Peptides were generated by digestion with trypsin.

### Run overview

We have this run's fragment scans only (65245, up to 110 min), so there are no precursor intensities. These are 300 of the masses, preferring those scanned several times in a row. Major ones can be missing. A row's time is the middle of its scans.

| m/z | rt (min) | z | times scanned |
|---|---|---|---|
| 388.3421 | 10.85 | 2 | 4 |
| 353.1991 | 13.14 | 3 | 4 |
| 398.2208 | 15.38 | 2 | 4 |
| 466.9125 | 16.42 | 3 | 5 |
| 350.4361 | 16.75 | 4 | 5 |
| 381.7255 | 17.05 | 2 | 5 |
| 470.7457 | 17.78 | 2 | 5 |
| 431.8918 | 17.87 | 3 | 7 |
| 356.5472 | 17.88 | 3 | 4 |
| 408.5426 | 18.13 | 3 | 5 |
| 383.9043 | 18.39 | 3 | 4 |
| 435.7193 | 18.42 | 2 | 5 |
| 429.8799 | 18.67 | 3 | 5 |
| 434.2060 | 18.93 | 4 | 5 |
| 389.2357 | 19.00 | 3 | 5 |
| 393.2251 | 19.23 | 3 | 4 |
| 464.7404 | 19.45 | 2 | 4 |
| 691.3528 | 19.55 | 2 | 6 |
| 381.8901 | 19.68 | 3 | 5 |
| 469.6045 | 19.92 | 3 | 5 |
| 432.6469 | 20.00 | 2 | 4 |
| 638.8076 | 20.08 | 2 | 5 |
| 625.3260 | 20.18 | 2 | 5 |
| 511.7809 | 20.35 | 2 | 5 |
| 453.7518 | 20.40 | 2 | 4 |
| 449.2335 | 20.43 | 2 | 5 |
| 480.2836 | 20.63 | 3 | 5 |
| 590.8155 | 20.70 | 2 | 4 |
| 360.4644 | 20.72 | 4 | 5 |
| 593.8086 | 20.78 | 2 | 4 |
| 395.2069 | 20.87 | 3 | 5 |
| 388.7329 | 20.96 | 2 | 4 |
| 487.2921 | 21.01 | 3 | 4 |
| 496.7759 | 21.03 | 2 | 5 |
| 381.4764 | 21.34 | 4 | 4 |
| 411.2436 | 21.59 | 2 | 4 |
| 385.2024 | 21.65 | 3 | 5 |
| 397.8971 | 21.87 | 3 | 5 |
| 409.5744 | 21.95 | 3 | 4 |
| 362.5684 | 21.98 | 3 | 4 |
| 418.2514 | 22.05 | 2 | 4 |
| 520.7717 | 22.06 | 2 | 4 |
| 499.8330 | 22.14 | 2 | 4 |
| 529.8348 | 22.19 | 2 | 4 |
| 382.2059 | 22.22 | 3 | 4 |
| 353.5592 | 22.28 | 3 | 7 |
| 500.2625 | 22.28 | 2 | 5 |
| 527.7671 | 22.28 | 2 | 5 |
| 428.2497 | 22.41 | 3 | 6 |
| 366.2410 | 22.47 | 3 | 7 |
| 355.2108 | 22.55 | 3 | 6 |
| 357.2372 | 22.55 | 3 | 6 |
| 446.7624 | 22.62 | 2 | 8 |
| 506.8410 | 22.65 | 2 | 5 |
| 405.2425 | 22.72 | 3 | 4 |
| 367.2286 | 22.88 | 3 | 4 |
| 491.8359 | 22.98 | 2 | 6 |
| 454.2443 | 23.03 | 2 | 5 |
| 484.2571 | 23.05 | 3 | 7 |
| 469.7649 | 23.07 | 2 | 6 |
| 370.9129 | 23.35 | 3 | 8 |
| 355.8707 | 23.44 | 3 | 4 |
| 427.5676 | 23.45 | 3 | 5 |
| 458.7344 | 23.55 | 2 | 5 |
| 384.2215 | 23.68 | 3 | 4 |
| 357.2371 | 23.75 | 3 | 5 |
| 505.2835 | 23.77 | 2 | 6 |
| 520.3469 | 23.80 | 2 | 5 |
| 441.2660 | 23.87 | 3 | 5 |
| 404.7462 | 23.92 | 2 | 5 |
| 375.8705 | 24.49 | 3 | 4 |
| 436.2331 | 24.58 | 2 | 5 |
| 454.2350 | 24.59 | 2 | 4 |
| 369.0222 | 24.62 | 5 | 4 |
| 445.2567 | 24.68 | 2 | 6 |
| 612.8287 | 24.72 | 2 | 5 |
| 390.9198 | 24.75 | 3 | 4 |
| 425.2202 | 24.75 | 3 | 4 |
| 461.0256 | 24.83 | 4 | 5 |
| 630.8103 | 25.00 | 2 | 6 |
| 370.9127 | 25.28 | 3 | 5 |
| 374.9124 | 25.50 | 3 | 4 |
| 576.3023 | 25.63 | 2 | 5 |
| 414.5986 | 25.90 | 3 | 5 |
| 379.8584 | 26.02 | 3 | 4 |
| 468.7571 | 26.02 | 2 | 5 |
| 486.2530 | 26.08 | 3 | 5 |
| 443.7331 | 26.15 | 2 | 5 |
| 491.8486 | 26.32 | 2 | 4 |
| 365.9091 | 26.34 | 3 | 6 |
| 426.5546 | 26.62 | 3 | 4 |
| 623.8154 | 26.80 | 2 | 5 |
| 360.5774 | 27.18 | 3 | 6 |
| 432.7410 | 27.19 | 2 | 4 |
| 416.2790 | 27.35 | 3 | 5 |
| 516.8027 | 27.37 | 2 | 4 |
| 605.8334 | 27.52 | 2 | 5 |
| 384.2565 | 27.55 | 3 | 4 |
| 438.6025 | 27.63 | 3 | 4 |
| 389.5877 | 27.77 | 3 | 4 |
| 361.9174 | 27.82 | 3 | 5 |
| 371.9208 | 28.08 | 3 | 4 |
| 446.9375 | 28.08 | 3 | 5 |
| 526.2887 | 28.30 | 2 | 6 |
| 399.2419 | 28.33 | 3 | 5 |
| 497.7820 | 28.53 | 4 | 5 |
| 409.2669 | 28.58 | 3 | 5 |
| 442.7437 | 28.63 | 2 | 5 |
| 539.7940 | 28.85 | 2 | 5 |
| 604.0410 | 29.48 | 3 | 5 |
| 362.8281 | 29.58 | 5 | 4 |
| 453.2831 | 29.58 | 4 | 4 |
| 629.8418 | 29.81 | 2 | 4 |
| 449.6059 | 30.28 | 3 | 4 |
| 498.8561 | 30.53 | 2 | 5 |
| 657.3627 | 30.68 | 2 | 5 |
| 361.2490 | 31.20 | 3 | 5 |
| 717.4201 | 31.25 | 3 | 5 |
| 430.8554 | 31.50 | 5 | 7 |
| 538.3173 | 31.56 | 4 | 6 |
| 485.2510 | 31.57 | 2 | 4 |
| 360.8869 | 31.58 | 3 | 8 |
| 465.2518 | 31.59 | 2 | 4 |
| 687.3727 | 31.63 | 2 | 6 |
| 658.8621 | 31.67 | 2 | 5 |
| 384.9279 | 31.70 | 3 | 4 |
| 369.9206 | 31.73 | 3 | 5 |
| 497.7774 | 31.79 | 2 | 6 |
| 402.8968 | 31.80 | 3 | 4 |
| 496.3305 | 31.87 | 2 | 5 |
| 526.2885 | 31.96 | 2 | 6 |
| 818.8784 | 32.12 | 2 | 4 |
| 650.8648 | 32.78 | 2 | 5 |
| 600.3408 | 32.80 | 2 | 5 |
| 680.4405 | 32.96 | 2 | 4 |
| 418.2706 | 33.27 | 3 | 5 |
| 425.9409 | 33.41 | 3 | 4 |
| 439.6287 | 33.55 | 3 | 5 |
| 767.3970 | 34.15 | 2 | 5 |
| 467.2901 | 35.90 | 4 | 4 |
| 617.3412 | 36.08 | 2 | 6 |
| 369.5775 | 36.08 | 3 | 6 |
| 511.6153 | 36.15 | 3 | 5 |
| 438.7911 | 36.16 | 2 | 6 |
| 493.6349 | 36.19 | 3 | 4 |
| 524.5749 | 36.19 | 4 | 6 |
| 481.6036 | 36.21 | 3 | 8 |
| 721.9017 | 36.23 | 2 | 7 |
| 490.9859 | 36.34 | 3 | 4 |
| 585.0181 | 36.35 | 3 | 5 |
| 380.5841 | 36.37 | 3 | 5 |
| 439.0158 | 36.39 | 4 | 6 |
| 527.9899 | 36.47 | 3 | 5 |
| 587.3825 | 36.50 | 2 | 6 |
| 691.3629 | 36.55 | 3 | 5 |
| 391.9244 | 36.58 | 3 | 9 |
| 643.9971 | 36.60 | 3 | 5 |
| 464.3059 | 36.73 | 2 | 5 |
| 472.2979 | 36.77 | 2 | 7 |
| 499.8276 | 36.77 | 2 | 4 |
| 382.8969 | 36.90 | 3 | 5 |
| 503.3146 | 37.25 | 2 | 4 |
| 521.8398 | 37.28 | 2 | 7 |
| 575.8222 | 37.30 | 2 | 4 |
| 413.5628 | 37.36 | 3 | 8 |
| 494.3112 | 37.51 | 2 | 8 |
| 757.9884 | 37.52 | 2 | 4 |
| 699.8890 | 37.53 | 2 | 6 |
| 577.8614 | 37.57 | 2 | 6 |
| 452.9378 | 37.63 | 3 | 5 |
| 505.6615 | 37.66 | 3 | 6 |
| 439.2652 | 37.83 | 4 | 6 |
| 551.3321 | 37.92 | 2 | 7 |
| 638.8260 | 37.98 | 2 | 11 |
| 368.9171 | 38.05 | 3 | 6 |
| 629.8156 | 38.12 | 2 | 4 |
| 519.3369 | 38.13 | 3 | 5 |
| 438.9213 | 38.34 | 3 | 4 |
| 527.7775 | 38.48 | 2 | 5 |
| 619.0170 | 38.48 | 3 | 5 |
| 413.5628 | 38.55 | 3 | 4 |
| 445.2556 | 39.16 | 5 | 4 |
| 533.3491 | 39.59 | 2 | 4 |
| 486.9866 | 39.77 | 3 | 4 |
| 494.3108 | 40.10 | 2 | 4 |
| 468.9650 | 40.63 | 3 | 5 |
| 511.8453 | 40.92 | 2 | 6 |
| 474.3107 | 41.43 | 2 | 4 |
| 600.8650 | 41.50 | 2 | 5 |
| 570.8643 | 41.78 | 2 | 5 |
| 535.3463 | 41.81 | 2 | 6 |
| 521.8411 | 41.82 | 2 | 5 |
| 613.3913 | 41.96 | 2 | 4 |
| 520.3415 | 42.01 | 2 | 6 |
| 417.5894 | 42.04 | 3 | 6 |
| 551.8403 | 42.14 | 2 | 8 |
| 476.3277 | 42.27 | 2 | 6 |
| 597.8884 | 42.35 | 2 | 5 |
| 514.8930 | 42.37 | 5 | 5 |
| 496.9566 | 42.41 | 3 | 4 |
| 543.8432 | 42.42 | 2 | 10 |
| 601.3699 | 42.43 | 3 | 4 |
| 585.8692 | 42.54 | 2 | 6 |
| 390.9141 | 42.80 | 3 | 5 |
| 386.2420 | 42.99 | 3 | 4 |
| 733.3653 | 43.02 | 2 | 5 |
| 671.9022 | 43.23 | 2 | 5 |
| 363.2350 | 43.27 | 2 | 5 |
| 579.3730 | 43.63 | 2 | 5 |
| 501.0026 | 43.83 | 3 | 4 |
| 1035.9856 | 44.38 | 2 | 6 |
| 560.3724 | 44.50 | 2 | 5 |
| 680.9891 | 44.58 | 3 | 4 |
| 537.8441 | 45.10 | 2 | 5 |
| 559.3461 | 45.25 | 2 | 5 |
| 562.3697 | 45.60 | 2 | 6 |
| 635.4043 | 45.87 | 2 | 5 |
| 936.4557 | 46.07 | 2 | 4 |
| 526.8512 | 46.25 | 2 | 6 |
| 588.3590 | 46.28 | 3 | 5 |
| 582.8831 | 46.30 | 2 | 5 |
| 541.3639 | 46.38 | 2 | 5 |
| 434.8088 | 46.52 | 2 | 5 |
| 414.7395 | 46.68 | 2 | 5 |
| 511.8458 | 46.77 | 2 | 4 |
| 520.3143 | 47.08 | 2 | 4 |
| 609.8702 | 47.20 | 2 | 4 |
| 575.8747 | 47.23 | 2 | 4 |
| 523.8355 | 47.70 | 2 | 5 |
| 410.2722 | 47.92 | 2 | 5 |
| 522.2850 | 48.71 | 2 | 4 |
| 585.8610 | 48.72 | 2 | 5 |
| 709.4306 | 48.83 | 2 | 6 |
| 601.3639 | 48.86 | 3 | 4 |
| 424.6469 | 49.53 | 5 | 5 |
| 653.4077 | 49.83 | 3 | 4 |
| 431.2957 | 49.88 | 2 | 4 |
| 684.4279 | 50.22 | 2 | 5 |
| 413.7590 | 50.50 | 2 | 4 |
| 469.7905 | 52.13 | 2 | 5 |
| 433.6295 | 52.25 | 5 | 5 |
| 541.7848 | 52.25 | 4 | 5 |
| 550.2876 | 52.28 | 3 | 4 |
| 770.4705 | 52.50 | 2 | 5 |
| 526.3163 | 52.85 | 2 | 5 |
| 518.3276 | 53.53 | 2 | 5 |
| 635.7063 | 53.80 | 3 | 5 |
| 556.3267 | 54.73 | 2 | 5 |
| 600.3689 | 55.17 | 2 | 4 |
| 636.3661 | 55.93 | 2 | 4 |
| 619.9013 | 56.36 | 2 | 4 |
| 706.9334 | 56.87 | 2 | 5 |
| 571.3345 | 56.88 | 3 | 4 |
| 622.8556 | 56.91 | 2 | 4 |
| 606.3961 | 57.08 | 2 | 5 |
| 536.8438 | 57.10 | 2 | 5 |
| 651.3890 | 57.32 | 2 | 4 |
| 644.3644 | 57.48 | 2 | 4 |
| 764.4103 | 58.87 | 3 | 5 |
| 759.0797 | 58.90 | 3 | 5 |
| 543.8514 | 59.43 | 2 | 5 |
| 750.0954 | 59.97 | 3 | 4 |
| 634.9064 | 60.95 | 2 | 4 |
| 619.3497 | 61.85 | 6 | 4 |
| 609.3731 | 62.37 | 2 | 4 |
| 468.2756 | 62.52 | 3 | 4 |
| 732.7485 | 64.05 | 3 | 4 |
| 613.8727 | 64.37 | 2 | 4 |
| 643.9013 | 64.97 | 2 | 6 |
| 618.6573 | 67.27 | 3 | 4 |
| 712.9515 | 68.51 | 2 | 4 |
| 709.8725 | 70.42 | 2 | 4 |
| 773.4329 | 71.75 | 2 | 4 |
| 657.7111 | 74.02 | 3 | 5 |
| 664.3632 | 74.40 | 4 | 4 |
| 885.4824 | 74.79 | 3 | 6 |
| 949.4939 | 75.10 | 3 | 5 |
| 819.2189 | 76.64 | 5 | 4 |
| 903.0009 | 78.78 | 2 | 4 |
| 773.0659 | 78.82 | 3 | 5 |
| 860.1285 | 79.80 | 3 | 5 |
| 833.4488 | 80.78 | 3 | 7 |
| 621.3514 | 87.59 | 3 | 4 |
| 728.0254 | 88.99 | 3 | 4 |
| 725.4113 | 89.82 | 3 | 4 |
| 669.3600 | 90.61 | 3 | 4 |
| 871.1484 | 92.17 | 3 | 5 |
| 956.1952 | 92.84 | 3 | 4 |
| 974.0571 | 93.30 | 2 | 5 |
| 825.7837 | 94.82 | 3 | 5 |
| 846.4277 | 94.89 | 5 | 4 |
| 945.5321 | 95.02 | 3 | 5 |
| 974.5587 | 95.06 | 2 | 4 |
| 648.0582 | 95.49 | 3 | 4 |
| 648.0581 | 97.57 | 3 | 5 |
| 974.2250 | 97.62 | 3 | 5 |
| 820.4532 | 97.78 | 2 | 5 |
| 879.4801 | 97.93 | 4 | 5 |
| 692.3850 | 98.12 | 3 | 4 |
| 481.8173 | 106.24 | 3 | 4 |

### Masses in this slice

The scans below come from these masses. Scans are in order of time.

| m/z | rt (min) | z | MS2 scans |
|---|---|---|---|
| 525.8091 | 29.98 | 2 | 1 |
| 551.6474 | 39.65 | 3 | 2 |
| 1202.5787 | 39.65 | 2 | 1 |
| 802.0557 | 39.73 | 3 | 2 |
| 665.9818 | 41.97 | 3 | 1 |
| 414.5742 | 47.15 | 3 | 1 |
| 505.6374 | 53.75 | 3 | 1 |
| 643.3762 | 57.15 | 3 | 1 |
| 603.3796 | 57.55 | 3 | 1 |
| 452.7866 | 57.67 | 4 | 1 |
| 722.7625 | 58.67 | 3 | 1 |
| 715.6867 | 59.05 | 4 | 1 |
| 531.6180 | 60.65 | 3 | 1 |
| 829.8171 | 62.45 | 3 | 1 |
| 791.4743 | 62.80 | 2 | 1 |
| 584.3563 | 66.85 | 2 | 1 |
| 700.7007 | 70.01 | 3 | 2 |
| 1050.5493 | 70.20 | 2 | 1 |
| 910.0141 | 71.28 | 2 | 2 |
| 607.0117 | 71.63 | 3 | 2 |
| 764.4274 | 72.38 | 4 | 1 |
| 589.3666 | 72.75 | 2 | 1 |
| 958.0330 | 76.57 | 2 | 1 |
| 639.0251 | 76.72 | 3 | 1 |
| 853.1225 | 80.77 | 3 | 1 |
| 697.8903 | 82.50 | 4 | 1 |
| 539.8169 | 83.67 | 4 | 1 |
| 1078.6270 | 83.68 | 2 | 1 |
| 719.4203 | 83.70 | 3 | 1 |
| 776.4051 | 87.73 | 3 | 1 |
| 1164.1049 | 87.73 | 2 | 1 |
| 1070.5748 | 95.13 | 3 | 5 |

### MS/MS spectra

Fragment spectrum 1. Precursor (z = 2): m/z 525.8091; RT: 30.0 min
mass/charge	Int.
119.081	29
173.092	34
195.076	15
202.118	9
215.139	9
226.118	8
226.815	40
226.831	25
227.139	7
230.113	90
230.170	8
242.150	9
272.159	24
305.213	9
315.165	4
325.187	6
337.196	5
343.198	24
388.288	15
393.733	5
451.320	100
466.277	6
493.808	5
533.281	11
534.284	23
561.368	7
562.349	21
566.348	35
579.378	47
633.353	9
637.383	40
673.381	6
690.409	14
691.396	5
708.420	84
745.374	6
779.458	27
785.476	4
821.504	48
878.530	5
Best hit: TAVAAADK[+304.2071] (confidence 0.99)
Assigned peaks: 173.092 is b2, 242.150 is int(AVA), 272.159 is b3, 305.213 is whole tag, 325.187 is b4-18, 343.198 is b4, 451.320 is y1, 466.277 is y7-18^2, 566.348 is y2, 637.383 is y3, 690.409 is y4-18, 691.396 is y4-17, 708.420 is y4, 779.458 is y5, 878.530 is y6

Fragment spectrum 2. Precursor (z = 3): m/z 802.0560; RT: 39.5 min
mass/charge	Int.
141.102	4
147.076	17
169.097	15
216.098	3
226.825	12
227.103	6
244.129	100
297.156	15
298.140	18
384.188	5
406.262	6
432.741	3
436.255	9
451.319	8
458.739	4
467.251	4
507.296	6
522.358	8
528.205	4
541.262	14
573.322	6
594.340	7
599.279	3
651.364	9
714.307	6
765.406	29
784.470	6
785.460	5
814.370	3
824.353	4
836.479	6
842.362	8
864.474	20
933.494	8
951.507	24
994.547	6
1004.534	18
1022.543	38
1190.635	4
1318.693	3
Best hit: [+304.2071]-TTSGNVSAPAQSSQDGAPAEPQ (confidence 0.98)
Assigned peaks: 141.102 is int(AP-28), 147.076 is y1, 169.097 is int(AP), 216.098 is int(QS), 227.103 is y2-17, 244.129 is y2, 297.156 is int(PAQ), 298.140 is int(PAE), 384.188 is int(PAQS), 406.262 is b1, 541.262 is y5, 594.340 is b3, 599.279 is int(PAQSSQ), 651.364 is b4, 765.406 is b5, 836.479 is a6, 864.474 is b6, 933.494 is b7-18, 951.507 is b7, 994.547 is a8, 1004.534 is b8-18, 1022.543 is b8, 1190.635 is b10, 1318.693 is b11

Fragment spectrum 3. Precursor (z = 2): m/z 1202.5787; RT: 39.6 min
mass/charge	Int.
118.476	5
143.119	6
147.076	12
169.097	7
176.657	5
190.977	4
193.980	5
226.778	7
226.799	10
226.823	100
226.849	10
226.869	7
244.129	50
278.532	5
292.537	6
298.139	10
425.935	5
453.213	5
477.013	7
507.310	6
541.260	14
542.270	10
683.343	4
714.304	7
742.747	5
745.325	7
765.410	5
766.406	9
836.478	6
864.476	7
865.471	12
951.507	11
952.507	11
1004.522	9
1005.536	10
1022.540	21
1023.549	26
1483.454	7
The same neutral mass as scan 2, at another charge and at about the same time. Shared peaks include scan 2's b5, b6, b7, b8, y1, y2 and y5.
Best hit: [+304.2071]-TTSGNVSAPAQSSQDGAPAEPQ (confidence 0.90)
Assigned peaks: 147.076 is y1, 244.129 is y2, 298.139 is int(PAE), 507.310 is b2, 541.260 is y5, 765.410 is b5, 836.478 is a6, 864.476 is b6, 951.507 is b7, 952.507 is b7 iso1, 1004.522 is b8-18, 1022.540 is b8, 1023.549 is b8 iso1

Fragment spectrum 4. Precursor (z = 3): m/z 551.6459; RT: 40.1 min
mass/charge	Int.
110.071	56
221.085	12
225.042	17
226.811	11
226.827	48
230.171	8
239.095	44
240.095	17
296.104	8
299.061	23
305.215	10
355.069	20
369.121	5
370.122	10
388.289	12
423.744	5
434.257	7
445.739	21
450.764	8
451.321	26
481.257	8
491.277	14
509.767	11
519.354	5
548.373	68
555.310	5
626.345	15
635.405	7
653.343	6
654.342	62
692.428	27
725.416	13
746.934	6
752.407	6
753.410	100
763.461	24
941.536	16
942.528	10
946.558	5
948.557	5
Best hit: [+304.2071]-EGYVHAGSPK[+304.2071] (confidence 0.99)
Assigned peaks: 110.071 is H immonium, 305.215 is whole tag, 434.257 is b1, 445.739 is b5^2, 450.764 is y6^2, 451.321 is y1, 481.257 is b6^2, 491.277 is b2, 509.767 is b7^2, 548.373 is y2, 626.345 is a3, 635.405 is y3, 654.342 is b3, 692.428 is y4, 725.416 is a4, 753.410 is b4, 763.461 is y5

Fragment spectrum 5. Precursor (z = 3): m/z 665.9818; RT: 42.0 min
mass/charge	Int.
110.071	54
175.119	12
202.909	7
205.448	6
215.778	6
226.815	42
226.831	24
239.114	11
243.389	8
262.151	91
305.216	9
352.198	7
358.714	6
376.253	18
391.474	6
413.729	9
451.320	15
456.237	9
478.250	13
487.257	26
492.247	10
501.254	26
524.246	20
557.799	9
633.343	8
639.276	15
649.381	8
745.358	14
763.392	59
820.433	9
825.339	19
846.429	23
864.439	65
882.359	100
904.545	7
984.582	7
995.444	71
Best hit: [+304.2071]-ATNGDTHLGGEDFDSR (confidence 0.99)
Assigned peaks: 110.071 is H immonium, 175.119 is y1, 239.114 is int(TH), 262.151 is y2, 305.216 is whole tag, 352.198 is int(THL), 376.253 is b1, 492.247 is b7-18^2, 501.254 is b7^2, 524.246 is y4, 557.799 is b8^2, 639.276 is y5, 763.392 is b5, 825.339 is y7, 846.429 is b6-18, 864.439 is b6, 882.359 is y8, 995.444 is y9

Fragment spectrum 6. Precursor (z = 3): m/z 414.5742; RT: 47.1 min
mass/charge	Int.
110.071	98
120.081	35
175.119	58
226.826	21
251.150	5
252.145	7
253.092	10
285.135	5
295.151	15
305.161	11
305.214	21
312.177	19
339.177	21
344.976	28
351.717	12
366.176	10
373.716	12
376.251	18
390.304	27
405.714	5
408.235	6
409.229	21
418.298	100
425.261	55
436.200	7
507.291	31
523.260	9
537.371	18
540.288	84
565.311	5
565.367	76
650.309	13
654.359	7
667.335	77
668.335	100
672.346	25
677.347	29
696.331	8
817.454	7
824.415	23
Best hit: [+304.2071]-LFHDIHR (confidence 0.99)
Assigned peaks: 110.071 is H immonium, 120.081 is F immonium, 175.119 is y1, 251.150 is int(IH), 253.092 is int(HD), 285.135 is int(FH), 295.151 is y2-17, 305.214 is whole tag, 312.177 is y2, 339.177 is y5^2, 351.717 is b3^2, 366.176 is int(HDI), 390.304 is a1, 408.235 is y3-17, 409.229 is b4^2, 418.298 is b1, 425.261 is y3, 523.260 is y4-17, 537.371 is a2, 540.288 is y4, 565.367 is b2, 677.347 is y5, 817.454 is b4, 824.415 is y6

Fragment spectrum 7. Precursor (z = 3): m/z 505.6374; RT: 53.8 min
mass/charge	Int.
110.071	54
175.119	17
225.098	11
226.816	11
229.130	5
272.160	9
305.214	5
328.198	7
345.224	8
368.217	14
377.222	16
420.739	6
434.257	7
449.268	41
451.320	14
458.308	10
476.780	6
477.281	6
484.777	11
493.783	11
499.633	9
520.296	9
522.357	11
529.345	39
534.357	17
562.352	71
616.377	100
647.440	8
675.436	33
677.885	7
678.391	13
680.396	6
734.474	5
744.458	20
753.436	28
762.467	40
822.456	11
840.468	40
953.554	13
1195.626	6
Best hit: [+304.2071]-GSLLSHSAIVAR (confidence 0.99)
Assigned peaks: 110.071 is H immonium, 175.119 is y1, 225.098 is int(SH), 229.130 is y2-17, 272.160 is int(SAI), 305.214 is whole tag, 328.198 is y3-17, 345.224 is y3, 368.217 is y7-18^2, 377.222 is y7^2, 420.739 is y8^2, 449.268 is b2, 458.308 is y4, 477.281 is y9^2, 484.777 is b7-18^2, 493.783 is b7^2, 499.633 is prec-18^3, 520.296 is b8-18^2, 529.345 is y5, 534.357 is a3, 562.352 is b3, 616.377 is y6, 647.440 is a4, 675.436 is b4, 734.474 is a5, 744.458 is b5-18, 753.436 is y7, 762.467 is b5, 822.456 is y8-18, 840.468 is y8, 953.554 is y9

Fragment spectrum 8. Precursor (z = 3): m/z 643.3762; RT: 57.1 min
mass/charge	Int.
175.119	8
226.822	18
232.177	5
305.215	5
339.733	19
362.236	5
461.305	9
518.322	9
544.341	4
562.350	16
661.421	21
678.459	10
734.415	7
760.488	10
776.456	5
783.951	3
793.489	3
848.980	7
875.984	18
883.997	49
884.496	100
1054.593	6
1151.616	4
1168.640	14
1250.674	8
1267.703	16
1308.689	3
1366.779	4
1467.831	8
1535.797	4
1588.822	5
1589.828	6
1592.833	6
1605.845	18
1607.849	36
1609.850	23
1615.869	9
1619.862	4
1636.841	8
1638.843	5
Best hit: [+304.2071]-GVTVVNNFDAK[+304.2071]R (confidence 0.99)
Assigned peaks: 175.119 is y1, 305.215 is whole tag, 339.733 is y3^2, 362.236 is b1, 461.305 is b2, 544.341 is b3-18, 562.350 is b3, 661.421 is b4, 678.459 is y3, 734.415 is y10^2, 760.488 is b5, 776.456 is y4-17, 783.951 is y11^2, 793.489 is y4, 1054.593 is y6, 1151.616 is y7-17, 1168.640 is y7, 1250.674 is b9, 1267.703 is y8, 1366.779 is y9, 1467.831 is y10

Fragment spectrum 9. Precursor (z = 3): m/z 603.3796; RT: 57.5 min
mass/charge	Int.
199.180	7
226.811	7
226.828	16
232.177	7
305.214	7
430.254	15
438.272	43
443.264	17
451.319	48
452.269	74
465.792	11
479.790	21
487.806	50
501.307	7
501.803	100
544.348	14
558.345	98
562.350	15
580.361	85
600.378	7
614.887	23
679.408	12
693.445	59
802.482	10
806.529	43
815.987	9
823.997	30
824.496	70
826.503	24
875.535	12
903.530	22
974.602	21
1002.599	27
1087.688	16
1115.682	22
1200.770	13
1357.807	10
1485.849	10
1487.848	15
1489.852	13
Best hit: [+304.2071]-RGVANTVLIEK[+304.2071] (confidence 0.99)
Assigned peaks: 305.214 is whole tag, 443.264 is b6-18^2, 451.319 is y1, 452.269 is b6^2, 501.307 is b2-17, 501.803 is b7^2, 558.345 is b8^2, 562.350 is y2-18, 580.361 is y2, 600.378 is b3-17, 614.887 is b9^2, 679.408 is b10^2, 693.445 is y3, 802.482 is b5, 806.529 is y4, 875.535 is a6, 903.530 is b6, 974.602 is a7, 1002.599 is b7, 1087.688 is a8, 1115.682 is b8, 1357.807 is b10

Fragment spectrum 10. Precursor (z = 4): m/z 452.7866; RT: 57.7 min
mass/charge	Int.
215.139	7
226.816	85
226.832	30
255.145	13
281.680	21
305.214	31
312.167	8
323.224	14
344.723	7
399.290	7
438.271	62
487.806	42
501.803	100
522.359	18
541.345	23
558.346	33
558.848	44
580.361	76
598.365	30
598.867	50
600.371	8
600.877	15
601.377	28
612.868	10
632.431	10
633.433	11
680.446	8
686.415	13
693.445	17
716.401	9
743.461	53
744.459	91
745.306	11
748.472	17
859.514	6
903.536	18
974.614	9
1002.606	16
The same neutral mass as scan 9, in a different charge state and at about the same time. The peaks in common include scan 9's b6, b7, b7^2, b8^2, y2 and y3.
Best hit: [+304.2071]-RGVANTVLIEK[+304.2071] (confidence 0.99)
Assigned peaks: 281.680 is y2-18^2, 305.214 is whole tag, 344.723 is b4^2, 501.803 is b7^2, 558.346 is b8^2, 558.848 is b8^2 iso1, 580.361 is y2, 693.445 is y3, 903.536 is b6, 1002.606 is b7

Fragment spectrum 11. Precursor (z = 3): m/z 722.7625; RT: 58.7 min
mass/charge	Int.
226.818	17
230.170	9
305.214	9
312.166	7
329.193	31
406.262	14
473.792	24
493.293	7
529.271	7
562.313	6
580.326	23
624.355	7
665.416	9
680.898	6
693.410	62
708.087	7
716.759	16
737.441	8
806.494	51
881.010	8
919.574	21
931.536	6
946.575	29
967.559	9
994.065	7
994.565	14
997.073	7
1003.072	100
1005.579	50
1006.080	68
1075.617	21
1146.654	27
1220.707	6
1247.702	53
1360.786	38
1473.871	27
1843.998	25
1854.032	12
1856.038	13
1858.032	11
Best hit: [+304.2071]-TSSIIITAEGQK[+304.2071]PGR (confidence 0.65); or [+304.2071]-TSSILITAEGQK[+304.2071]PGR (confidence 0.35)
The sequence fits with Ile and with Leu.
Assigned peaks for the leading candidate: 305.214 is whole tag, 312.166 is y3-17, 329.193 is y3, 406.262 is b1, 473.792 is y6^2, 493.293 is b2, 562.313 is b3-18, 580.326 is b3, 624.355 is y9^2, 665.416 is a4, 680.898 is y10^2, 693.410 is b4, 716.759 is prec-18^3, 737.441 is y11^2, 806.494 is b5, 881.010 is y14^2, 919.574 is b6, 946.575 is y6, 1075.617 is y7, 1146.654 is y8, 1220.707 is b9, 1247.702 is y9, 1360.786 is y10, 1473.871 is y11

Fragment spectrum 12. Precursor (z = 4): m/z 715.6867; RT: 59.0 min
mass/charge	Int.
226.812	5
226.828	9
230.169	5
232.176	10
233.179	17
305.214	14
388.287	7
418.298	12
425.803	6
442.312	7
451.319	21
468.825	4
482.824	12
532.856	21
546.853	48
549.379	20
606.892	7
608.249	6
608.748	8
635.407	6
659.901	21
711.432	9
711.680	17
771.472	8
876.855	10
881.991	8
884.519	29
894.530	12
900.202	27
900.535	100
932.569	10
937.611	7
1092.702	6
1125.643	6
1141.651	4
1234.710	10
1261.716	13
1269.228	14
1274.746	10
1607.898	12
Best hit: [+304.2071]-LK[+304.2071]NQPELSEDTIK[+304.2071]K[+304.2071] (confidence 0.99)
Assigned peaks: 305.214 is whole tag, 418.298 is b1, 425.803 is b2^2, 442.312 is y2^2, 451.319 is y1, 482.824 is b3^2, 546.853 is b4^2, 549.379 is y4^2, 606.892 is y5^2, 659.901 is b6^2, 711.432 is prec-17^4, 711.680 is prec-17^4 iso1, 771.472 is y8^2, 881.991 is b10^2, 884.519 is y10^2, 1092.702 is b4

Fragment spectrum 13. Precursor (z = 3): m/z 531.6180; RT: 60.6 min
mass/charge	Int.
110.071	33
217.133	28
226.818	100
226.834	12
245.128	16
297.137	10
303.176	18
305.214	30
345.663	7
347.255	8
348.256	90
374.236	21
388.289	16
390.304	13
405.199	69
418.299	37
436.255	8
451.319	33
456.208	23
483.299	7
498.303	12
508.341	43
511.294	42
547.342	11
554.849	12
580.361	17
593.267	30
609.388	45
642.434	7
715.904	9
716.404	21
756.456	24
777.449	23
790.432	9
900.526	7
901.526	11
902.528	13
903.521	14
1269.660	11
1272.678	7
Best hit: [+304.2071]-C[+47.9847]HPFFTGK[+304.2071] (confidence 0.90)
Assigned peaks: 110.071 is H immonium, 297.137 is b2^2, 305.214 is whole tag, 345.663 is b3^2, 451.319 is y1, 456.208 is b1, 508.341 is y2, 593.267 is b2, 609.388 is y3, 756.456 is y4, 903.521 is y5

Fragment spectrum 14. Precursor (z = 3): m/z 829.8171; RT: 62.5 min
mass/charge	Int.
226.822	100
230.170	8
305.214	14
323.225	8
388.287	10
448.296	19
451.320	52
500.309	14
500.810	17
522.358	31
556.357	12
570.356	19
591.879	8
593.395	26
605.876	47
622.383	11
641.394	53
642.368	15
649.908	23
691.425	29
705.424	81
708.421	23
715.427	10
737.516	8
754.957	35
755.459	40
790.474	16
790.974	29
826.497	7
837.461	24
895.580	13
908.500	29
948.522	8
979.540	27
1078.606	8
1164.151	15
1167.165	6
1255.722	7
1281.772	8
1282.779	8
Best hit: [+304.2071]-K[+304.2071]GTPFAAQVAAEDAAK[+304.2071] (confidence 0.99)
Assigned peaks: 305.214 is whole tag, 448.296 is b3^2, 451.320 is y1, 522.358 is y2, 570.356 is b5^2, 593.395 is y3, 605.876 is b6^2, 641.394 is b7^2, 705.424 is b8^2, 708.421 is y4, 737.516 is b1, 754.957 is b9^2, 755.459 is b9^2 iso1, 790.474 is b10^2, 790.974 is b10^2 iso1, 837.461 is y5, 895.580 is b3, 908.500 is y6, 979.540 is y7, 1078.606 is y8, 1281.772 is b7, 1282.779 is b7 iso1

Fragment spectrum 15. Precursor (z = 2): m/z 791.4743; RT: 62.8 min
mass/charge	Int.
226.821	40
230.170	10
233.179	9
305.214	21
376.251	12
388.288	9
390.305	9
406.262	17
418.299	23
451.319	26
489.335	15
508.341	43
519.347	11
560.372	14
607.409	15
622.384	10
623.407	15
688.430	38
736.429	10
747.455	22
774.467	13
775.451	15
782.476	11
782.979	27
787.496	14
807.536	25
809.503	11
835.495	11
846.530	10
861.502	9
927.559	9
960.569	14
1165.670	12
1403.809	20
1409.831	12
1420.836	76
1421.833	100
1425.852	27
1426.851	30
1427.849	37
Best hit: [+304.2071]-TLLDVNGNK[+304.2071] (confidence 0.98)
Assigned peaks: 305.214 is whole tag, 406.262 is b1, 451.319 is y1, 519.347 is b2, 622.384 is y3, 736.429 is y4, 747.455 is b4, 782.476 is prec-18^2, 835.495 is y5, 846.530 is b5, 960.569 is b6
Likely co-fragmented peptide: [+304.2071]-AIAQVGTISANSDETVGK[+304.2071], charge 3, m/z 790.44; its peaks: 489.335 is b2, 508.341 is y2, 560.372 is b3, 607.409 is y3, 688.430 is b4, 787.496 is b5

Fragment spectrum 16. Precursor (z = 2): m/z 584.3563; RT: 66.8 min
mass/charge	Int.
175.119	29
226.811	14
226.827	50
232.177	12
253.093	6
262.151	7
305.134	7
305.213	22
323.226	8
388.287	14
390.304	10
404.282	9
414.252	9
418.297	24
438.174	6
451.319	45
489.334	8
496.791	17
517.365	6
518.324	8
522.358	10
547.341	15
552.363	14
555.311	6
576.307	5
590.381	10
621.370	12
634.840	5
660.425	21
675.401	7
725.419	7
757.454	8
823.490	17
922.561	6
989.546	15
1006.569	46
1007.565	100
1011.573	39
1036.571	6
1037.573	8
Best hit: [+304.2071]-IQ[+0.9840]LYVAR (confidence 0.99)
Assigned peaks: 175.119 is y1, 305.213 is whole tag, 390.304 is a1, 418.297 is b1, 547.341 is b2, 621.370 is y5, 660.425 is b3, 823.490 is b4, 922.561 is b5

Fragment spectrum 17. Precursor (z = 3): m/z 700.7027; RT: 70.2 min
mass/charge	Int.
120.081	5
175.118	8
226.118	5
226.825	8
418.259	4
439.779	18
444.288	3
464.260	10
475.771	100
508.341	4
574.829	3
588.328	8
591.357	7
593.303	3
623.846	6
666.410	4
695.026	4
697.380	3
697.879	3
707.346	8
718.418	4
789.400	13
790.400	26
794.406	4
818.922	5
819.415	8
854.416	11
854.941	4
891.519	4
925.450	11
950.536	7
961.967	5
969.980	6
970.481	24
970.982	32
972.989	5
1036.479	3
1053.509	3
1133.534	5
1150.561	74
Best hit: [+304.2071]-RFLNDPQAFNEAFAR (confidence 0.99)
Assigned peaks: 120.081 is F immonium, 175.118 is y1, 226.118 is int(PQ), 418.259 is b4^2, 464.260 is y4, 475.771 is b5^2, 588.328 is b7^2, 591.357 is b2-17, 593.303 is y5, 623.846 is b8^2, 695.026 is prec-17^3, 697.380 is b9^2, 697.879 is b9^2 iso1, 707.346 is y6, 818.922 is b11^2, 854.416 is y7, 925.450 is y8, 950.536 is b5, 1036.479 is y9-17, 1053.509 is y9, 1133.534 is y10-17, 1150.561 is y10

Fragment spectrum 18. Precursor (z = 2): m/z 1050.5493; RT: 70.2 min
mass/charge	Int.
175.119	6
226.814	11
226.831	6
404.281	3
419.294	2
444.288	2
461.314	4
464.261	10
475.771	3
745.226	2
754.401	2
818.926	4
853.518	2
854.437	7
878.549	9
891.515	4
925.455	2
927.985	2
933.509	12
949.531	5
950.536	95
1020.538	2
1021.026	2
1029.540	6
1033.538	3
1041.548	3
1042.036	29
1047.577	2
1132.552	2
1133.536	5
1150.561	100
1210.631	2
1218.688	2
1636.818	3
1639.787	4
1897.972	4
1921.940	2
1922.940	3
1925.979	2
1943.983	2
The same neutral mass as scan 17, at another charge and at about the same time. Shared peaks include scan 17's b5, b11^2, y1, y4, y8 and y10.
Best hit: [+304.2071]-RFLNDPQAFNEAFAR (confidence 0.99)
Assigned peaks: 175.119 is y1, 461.314 is b1, 464.261 is y4, 754.401 is b10^2, 818.926 is b11^2, 854.437 is b12^2, 925.455 is y8, 927.985 is b13^2, 933.509 is b5-17, 950.536 is b5, 1041.548 is prec-18^2, 1042.036 is prec-17^2, 1047.577 is b6, 1132.552 is y10-18, 1133.536 is y10-17, 1150.561 is y10, 1636.818 is b11, 1639.787 is y14, 1925.979 is b14

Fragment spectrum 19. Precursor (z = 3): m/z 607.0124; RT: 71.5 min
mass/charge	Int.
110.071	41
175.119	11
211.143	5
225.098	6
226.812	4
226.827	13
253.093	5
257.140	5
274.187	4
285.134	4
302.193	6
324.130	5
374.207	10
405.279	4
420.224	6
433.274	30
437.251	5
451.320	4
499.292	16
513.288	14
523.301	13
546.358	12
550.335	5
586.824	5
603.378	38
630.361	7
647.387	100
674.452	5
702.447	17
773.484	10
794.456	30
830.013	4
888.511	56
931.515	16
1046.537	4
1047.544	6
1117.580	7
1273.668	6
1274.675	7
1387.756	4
Best hit: [+304.2071]-QIGVADHFPLYVR (confidence 0.99)
Assigned peaks: 110.071 is H immonium, 175.119 is y1, 211.143 is int(PL), 225.098 is int(DH-28), 253.093 is int(DH), 257.140 is int(HF-28), 274.187 is y2, 285.134 is int(HF), 324.130 is int(ADH), 374.207 is int(PLY), 405.279 is a1, 420.224 is y3-17, 433.274 is b1, 437.251 is y3, 513.288 is b7^2, 546.358 is b2, 550.335 is y4, 586.824 is b8^2, 603.378 is b3, 630.361 is y5-17, 647.387 is y5, 674.452 is a4, 702.447 is b4, 773.484 is b5, 794.456 is y6, 888.511 is b6, 931.515 is y7, 1046.537 is y8, 1047.544 is y8 iso1, 1117.580 is y9, 1273.668 is y11, 1274.675 is y11 iso1

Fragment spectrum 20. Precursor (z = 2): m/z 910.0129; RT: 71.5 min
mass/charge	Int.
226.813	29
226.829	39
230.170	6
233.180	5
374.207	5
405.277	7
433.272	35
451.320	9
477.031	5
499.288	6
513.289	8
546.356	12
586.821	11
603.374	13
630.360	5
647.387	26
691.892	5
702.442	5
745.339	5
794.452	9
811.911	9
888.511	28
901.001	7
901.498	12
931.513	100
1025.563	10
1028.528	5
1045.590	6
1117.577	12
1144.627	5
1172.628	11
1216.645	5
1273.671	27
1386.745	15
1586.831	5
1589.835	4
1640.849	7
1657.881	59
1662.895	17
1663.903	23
The same neutral mass as scan 19, at another charge and at about the same time. Shared peaks include that scan's b6, b7^2, b8^2, y5, y6, y7, y9 and y11.
Best hit: [+304.2071]-QIGVADHFPLYVR (confidence 0.99)
Assigned peaks: 374.207 is int(PLY), 405.277 is a1, 433.272 is b1, 513.289 is b7^2, 546.356 is b2, 586.821 is b8^2, 603.374 is b3, 630.360 is y5-17, 647.387 is y5, 691.892 is b10^2, 702.442 is b4, 794.452 is y6, 888.511 is b6, 901.001 is prec-18^2, 901.498 is prec-17^2, 931.513 is y7, 1025.563 is b7, 1028.528 is y8-18, 1117.577 is y9, 1172.628 is b8, 1216.645 is y10, 1273.671 is y11, 1386.745 is y12

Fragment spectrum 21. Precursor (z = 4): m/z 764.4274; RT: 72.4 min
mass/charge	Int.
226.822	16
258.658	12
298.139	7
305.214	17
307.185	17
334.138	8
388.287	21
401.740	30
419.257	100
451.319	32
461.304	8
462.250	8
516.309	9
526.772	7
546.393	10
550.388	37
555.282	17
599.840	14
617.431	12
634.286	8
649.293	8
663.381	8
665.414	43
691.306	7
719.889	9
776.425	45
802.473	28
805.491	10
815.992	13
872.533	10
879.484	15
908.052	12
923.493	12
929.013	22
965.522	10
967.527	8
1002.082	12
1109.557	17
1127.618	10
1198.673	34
Best hit: [+304.2071]-NPPYFEGMALK[+304.2071]PEAVHDVK[+304.2071] (confidence 0.99)
Assigned peaks: 298.139 is int(PEA), 305.214 is whole tag, 334.138 is int(FEG), 401.740 is y4^2, 419.257 is b1, 451.319 is y1, 516.309 is b2, 546.393 is int(LK[+304.2071]), 550.388 is y2, 599.840 is y8^2, 617.431 is int(ALK[+304.2071]), 634.286 is int(PPYFE), 649.293 is int(PEAVHD), 665.414 is y3, 691.306 is int(PPYFEG), 776.425 is b4, 802.473 is y4, 815.992 is y9^2, 872.533 is y10^2, 879.484 is y18^3, 908.052 is y11^2, 923.493 is b5, 929.013 is b11^2, 1002.082 is y13^2, 1109.557 is b7, 1198.673 is y8

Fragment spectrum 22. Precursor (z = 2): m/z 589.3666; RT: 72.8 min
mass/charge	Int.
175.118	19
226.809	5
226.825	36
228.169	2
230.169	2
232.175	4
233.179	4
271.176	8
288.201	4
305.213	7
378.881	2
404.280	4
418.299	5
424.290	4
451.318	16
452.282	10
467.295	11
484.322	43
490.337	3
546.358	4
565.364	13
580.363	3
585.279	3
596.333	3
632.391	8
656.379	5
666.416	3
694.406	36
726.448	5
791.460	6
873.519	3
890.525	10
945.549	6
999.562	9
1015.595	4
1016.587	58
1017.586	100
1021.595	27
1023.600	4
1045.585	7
Best hit: [+304.2071]-FIEPVLR (confidence 0.99)
Assigned peaks: 175.118 is y1, 271.176 is y2-17, 288.201 is y2, 305.213 is whole tag, 424.290 is a1, 452.282 is b1, 467.295 is y4-17, 484.322 is y4, 565.364 is b2, 580.363 is prec-18^2, 596.333 is y5-17, 666.416 is a3, 694.406 is b3, 726.448 is y6, 791.460 is b4, 890.525 is b5

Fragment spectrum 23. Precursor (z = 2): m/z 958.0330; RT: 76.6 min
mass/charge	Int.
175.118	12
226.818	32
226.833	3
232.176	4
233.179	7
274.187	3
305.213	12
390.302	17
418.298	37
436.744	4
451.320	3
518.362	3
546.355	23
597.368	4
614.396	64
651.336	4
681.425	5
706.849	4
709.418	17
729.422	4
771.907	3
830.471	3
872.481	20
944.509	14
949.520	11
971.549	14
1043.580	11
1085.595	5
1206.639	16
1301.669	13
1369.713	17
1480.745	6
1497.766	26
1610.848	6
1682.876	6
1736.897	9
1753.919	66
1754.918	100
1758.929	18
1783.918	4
Best hit: [+304.2071]-LQYYVNTDQLVVR (confidence 0.99)
Assigned peaks: 175.118 is y1, 274.187 is y2, 305.213 is whole tag, 390.302 is a1, 418.298 is b1, 518.362 is a2, 546.355 is b2, 597.368 is y5-17, 614.396 is y5, 681.425 is a3, 709.418 is b3, 729.422 is y6, 830.471 is y7, 872.481 is b4, 944.509 is y8, 949.520 is prec-17^2, 971.549 is b5, 1043.580 is y9, 1085.595 is b6, 1206.639 is y10, 1301.669 is b8, 1369.713 is y11, 1480.745 is y12-17, 1497.766 is y12

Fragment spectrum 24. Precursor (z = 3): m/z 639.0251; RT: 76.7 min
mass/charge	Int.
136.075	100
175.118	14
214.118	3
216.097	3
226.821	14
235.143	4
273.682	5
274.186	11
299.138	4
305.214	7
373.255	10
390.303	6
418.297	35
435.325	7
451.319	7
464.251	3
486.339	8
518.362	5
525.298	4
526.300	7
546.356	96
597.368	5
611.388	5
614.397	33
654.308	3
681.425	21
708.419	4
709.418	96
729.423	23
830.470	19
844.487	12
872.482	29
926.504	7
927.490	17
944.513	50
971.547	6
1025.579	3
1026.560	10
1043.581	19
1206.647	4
The same neutral mass as scan 23, in a different charge state and at about the same time. Recurring here: that scan's y1, y2, y5, y6, y7, y8, y9 and y10.
Best hit: [+304.2071]-LQYYVNTDQLVVR (confidence 0.99)
Assigned peaks: 136.075 is Y immonium, 175.118 is y1, 214.118 is int(VN), 216.097 is int(NT), 274.186 is y2, 305.214 is whole tag, 373.255 is y3, 390.303 is a1, 418.297 is b1, 464.251 is y8-17^2, 486.339 is y4, 518.362 is a2, 546.356 is b2, 597.368 is y5-17, 614.397 is y5, 681.425 is a3, 709.418 is b3, 729.423 is y6, 830.470 is y7, 844.487 is a4, 872.482 is b4, 926.504 is y8-18, 927.490 is y8-17, 944.513 is y8, 971.547 is b5, 1025.579 is y9-18, 1026.560 is y9-17, 1043.581 is y9, 1206.647 is y10

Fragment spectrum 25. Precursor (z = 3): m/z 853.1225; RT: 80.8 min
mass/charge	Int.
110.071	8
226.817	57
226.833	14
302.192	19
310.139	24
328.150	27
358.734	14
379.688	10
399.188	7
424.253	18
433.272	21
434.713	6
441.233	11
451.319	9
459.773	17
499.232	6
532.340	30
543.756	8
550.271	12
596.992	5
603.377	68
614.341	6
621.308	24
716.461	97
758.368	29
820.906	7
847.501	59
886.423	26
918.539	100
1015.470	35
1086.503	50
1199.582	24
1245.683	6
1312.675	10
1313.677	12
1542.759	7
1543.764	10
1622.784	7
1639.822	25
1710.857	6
Best hit: [+304.2071]-QVALMAPTELLAEQHANNFR (confidence 0.99)
Assigned peaks: 110.071 is H immonium, 310.139 is int(PTE-18), 328.150 is int(PTE), 379.688 is y6^2, 399.188 is int(APTE), 433.272 is b1, 441.233 is int(PTEL), 499.232 is y8-18^2, 532.340 is b2, 543.756 is y9^2, 550.271 is y4, 603.377 is b3, 621.308 is y5, 716.461 is b4, 758.368 is y6, 847.501 is b5, 886.423 is y7, 918.539 is b6, 1015.470 is y8, 1086.503 is y9, 1199.582 is y10, 1245.683 is b9, 1312.675 is y11, 1313.677 is y11 iso1, 1542.759 is y13, 1543.764 is y13 iso1, 1622.784 is y14-17, 1639.822 is y14, 1710.857 is y15

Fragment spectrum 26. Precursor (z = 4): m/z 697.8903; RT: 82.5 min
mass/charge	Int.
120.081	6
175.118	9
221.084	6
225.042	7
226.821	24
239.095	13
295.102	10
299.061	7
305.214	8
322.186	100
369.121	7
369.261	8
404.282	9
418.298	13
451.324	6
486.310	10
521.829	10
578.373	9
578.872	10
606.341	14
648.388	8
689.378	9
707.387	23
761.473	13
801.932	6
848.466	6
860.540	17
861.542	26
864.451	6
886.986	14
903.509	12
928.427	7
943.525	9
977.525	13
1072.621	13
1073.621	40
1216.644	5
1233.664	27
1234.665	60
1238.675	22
Best hit: [+304.2071]-SVDTPVIGLK[+304.2071]ELMVQHEER (confidence 0.90)
Assigned peaks: 175.118 is y1, 305.214 is whole tag, 606.341 is b3, 689.378 is b4-18, 707.387 is b4, 801.932 is y10^2, 886.986 is y12^2, 903.509 is b6, 928.427 is y7, 943.525 is y13^2, 1073.621 is b8

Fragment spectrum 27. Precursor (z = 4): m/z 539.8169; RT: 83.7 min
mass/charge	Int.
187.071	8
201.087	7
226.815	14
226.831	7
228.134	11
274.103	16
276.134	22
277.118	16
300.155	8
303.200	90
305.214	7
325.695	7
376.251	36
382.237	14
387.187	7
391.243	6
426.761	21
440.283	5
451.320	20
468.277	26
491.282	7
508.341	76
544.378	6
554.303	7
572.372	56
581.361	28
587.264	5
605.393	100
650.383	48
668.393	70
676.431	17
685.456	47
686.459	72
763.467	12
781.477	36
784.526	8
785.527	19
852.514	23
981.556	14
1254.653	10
Best hit: [+304.2071]-YLSIAESGELLAPGK[+304.2071] (confidence 0.99)
Assigned peaks: 187.071 is int(GE), 201.087 is int(AE), 274.103 is int(ESG), 300.155 is int(GEL), 303.200 is y3^2, 305.214 is whole tag, 387.187 is int(SGEL), 440.283 is a1, 451.320 is y1, 468.277 is b1, 508.341 is y2, 581.361 is b2, 605.393 is y3, 650.383 is b3-18, 668.393 is b3, 676.431 is y4, 763.467 is b4-18, 781.477 is b4, 852.514 is b5, 981.556 is b6, 1254.653 is b9

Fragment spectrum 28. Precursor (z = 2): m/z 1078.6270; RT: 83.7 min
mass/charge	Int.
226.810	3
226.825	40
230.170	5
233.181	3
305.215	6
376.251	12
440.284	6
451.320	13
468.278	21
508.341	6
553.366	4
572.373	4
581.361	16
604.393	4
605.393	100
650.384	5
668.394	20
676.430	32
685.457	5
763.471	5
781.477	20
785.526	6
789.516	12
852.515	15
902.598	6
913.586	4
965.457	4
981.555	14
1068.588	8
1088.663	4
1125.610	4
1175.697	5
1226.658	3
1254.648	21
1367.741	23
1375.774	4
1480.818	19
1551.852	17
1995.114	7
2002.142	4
Same neutral mass as scan 27, in a different charge state and at about the same time. Recurring here: that scan's b4, b5, b6, b9, y1, y2, y3 and y4.
Best hit: [+304.2071]-YLSIAESGELLAPGK[+304.2071] (confidence 0.99)
Assigned peaks: 305.215 is whole tag, 440.284 is a1, 451.320 is y1, 468.278 is b1, 508.341 is y2, 553.366 is a2, 581.361 is b2, 605.393 is y3, 650.384 is b3-18, 668.394 is b3, 676.430 is y4, 763.471 is b4-18, 781.477 is b4, 789.516 is y5, 852.515 is b5, 902.598 is y6, 981.555 is b6, 1068.588 is b7, 1088.663 is y8, 1125.610 is b8, 1175.697 is y9, 1226.658 is a9, 1254.648 is b9, 1367.741 is b10, 1375.774 is y11, 1480.818 is b11, 1551.852 is b12

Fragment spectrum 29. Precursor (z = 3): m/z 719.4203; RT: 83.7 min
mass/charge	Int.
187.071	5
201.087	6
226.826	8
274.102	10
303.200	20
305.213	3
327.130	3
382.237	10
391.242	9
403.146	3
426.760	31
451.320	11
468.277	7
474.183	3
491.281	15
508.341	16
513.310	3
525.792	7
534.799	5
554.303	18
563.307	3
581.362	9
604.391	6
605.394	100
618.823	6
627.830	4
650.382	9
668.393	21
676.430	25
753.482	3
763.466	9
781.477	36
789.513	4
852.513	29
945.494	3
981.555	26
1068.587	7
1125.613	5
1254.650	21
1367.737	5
Same neutral mass as scan 28, in a different charge state and at about the same time. Shared peaks include that scan's b8, b9, b10, y1, y2, y3, y4 and y5.
Best hit: [+304.2071]-YLSIAESGELLAPGK[+304.2071] (confidence 0.99)
Assigned peaks: 187.071 is int(GE), 201.087 is int(AE), 274.102 is int(ESG), 303.200 is y3^2, 305.213 is whole tag, 403.146 is int(ESGE), 451.320 is y1, 468.277 is b1, 508.341 is y2, 581.362 is b2, 605.394 is y3, 650.382 is b3-18, 668.393 is b3, 676.430 is y4, 753.482 is a4, 763.466 is b4-18, 781.477 is b4, 789.513 is y5, 852.513 is b5, 981.555 is b6, 1068.587 is b7, 1125.613 is b8, 1254.650 is b9, 1367.737 is b10

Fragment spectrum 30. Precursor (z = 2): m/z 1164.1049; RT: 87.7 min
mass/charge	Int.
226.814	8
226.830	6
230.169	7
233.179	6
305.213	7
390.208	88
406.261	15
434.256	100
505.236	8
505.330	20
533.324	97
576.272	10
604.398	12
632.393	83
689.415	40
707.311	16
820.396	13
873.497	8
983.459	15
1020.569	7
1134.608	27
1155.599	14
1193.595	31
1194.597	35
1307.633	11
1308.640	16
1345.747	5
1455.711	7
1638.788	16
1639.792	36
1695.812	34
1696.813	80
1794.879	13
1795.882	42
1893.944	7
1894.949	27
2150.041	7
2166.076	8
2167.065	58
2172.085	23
Best hit: [+304.2071]-EVVGPSFNPIYIMADSGAR (confidence 0.99)
Assigned peaks: 305.213 is whole tag, 390.208 is y4, 406.261 is a1, 434.256 is b1, 505.236 is y5, 505.330 is a2, 533.324 is b2, 576.272 is y6, 604.398 is a3, 632.393 is b3, 689.415 is b4, 707.311 is y7, 820.396 is y8, 873.497 is b6, 983.459 is y9, 1020.569 is b7, 1134.608 is b8, 1155.599 is prec-17^2, 1193.595 is y11, 1194.597 is y11 iso1, 1307.633 is y12, 1308.640 is y12 iso1, 1638.788 is y15, 1695.812 is y16, 1794.879 is y17, 1893.944 is y18

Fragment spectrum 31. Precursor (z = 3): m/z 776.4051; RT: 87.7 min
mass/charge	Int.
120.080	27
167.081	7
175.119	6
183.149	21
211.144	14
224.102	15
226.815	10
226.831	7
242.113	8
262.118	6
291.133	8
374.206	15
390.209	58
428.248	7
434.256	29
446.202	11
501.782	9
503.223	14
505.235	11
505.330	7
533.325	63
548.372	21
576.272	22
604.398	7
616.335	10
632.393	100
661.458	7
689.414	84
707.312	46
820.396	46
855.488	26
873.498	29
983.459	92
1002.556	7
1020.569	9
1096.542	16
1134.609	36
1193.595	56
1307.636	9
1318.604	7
The same neutral mass as scan 30, at another charge and at about the same time. Shared peaks include that scan's y4, y5, y6, y7, y8, y9, y11 and y12.
Best hit: [+304.2071]-EVVGPSFNPIYIMADSGAR (confidence 0.99)
Assigned peaks: 120.080 is F immonium, 175.119 is y1, 183.149 is int(PI-28), 211.144 is int(PI), 224.102 is int(GPS-18), 242.113 is int(GPS), 262.118 is int(FN), 374.206 is int(PIY), 390.209 is y4, 434.256 is b1, 446.202 is int(PSFN), 505.235 is y5, 505.330 is a2, 533.325 is b2, 576.272 is y6, 604.398 is a3, 632.393 is b3, 689.414 is b4, 707.312 is y7, 820.396 is y8, 855.488 is b6-18, 873.498 is b6, 983.459 is y9, 1002.556 is b7-18, 1020.569 is b7, 1096.542 is y10, 1134.609 is b8, 1193.595 is y11, 1307.636 is y12

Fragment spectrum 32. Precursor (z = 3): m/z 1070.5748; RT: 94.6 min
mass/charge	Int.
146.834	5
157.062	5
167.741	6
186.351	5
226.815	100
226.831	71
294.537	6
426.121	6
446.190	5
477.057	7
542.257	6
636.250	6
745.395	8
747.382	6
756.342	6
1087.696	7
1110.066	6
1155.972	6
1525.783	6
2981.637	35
Best hit: no confident match

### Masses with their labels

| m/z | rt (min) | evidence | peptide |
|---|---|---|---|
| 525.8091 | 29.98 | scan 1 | TAVAAADK[+304.2071] |
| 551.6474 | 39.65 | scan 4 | [+304.2071]-EGYVHAGSPK[+304.2071] |
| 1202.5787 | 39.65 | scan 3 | [+304.2071]-TTSGNVSAPAQSSQDGAPAEPQ |
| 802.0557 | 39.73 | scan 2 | [+304.2071]-TTSGNVSAPAQSSQDGAPAEPQ |
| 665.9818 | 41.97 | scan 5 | [+304.2071]-ATNGDTHLGGEDFDSR |
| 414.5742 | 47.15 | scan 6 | [+304.2071]-LFHDIHR |
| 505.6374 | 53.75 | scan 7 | [+304.2071]-GSLLSHSAIVAR |
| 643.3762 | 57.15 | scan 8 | [+304.2071]-GVTVVNNFDAK[+304.2071]R |
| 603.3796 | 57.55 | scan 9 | [+304.2071]-RGVANTVLIEK[+304.2071] |
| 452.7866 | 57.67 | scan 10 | [+304.2071]-RGVANTVLIEK[+304.2071] |
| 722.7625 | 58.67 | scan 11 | [+304.2071]-TSSIIITAEGQK[+304.2071]PGR (I or L uncertain) |
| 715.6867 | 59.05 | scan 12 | [+304.2071]-LK[+304.2071]NQPELSEDTIK[+304.2071]K[+304.2071] |
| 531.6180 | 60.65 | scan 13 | [+304.2071]-C[+47.9847]HPFFTGK[+304.2071] |
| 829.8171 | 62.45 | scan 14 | [+304.2071]-K[+304.2071]GTPFAAQVAAEDAAK[+304.2071] |
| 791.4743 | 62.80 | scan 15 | [+304.2071]-TLLDVNGNK[+304.2071] |
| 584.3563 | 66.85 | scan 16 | [+304.2071]-IQ[+0.9840]LYVAR |
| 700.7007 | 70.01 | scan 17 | [+304.2071]-RFLNDPQAFNEAFAR |
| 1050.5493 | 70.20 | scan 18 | [+304.2071]-RFLNDPQAFNEAFAR |
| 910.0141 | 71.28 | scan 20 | [+304.2071]-QIGVADHFPLYVR |
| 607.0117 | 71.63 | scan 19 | [+304.2071]-QIGVADHFPLYVR |
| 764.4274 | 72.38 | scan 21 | [+304.2071]-NPPYFEGMALK[+304.2071]PEAVHDVK[+304.2071] |
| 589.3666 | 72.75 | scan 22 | [+304.2071]-FIEPVLR |
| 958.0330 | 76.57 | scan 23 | [+304.2071]-LQYYVNTDQLVVR |
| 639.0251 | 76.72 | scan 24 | [+304.2071]-LQYYVNTDQLVVR |
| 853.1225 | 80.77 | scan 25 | [+304.2071]-QVALMAPTELLAEQHANNFR |
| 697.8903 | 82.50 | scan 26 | [+304.2071]-SVDTPVIGLK[+304.2071]ELMVQHEER |
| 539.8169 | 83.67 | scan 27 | [+304.2071]-YLSIAESGELLAPGK[+304.2071] |
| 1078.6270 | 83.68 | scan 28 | [+304.2071]-YLSIAESGELLAPGK[+304.2071] |
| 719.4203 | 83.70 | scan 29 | [+304.2071]-YLSIAESGELLAPGK[+304.2071] |
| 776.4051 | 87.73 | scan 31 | [+304.2071]-EVVGPSFNPIYIMADSGAR |
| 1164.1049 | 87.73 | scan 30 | [+304.2071]-EVVGPSFNPIYIMADSGAR |
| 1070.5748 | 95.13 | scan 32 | unassigned |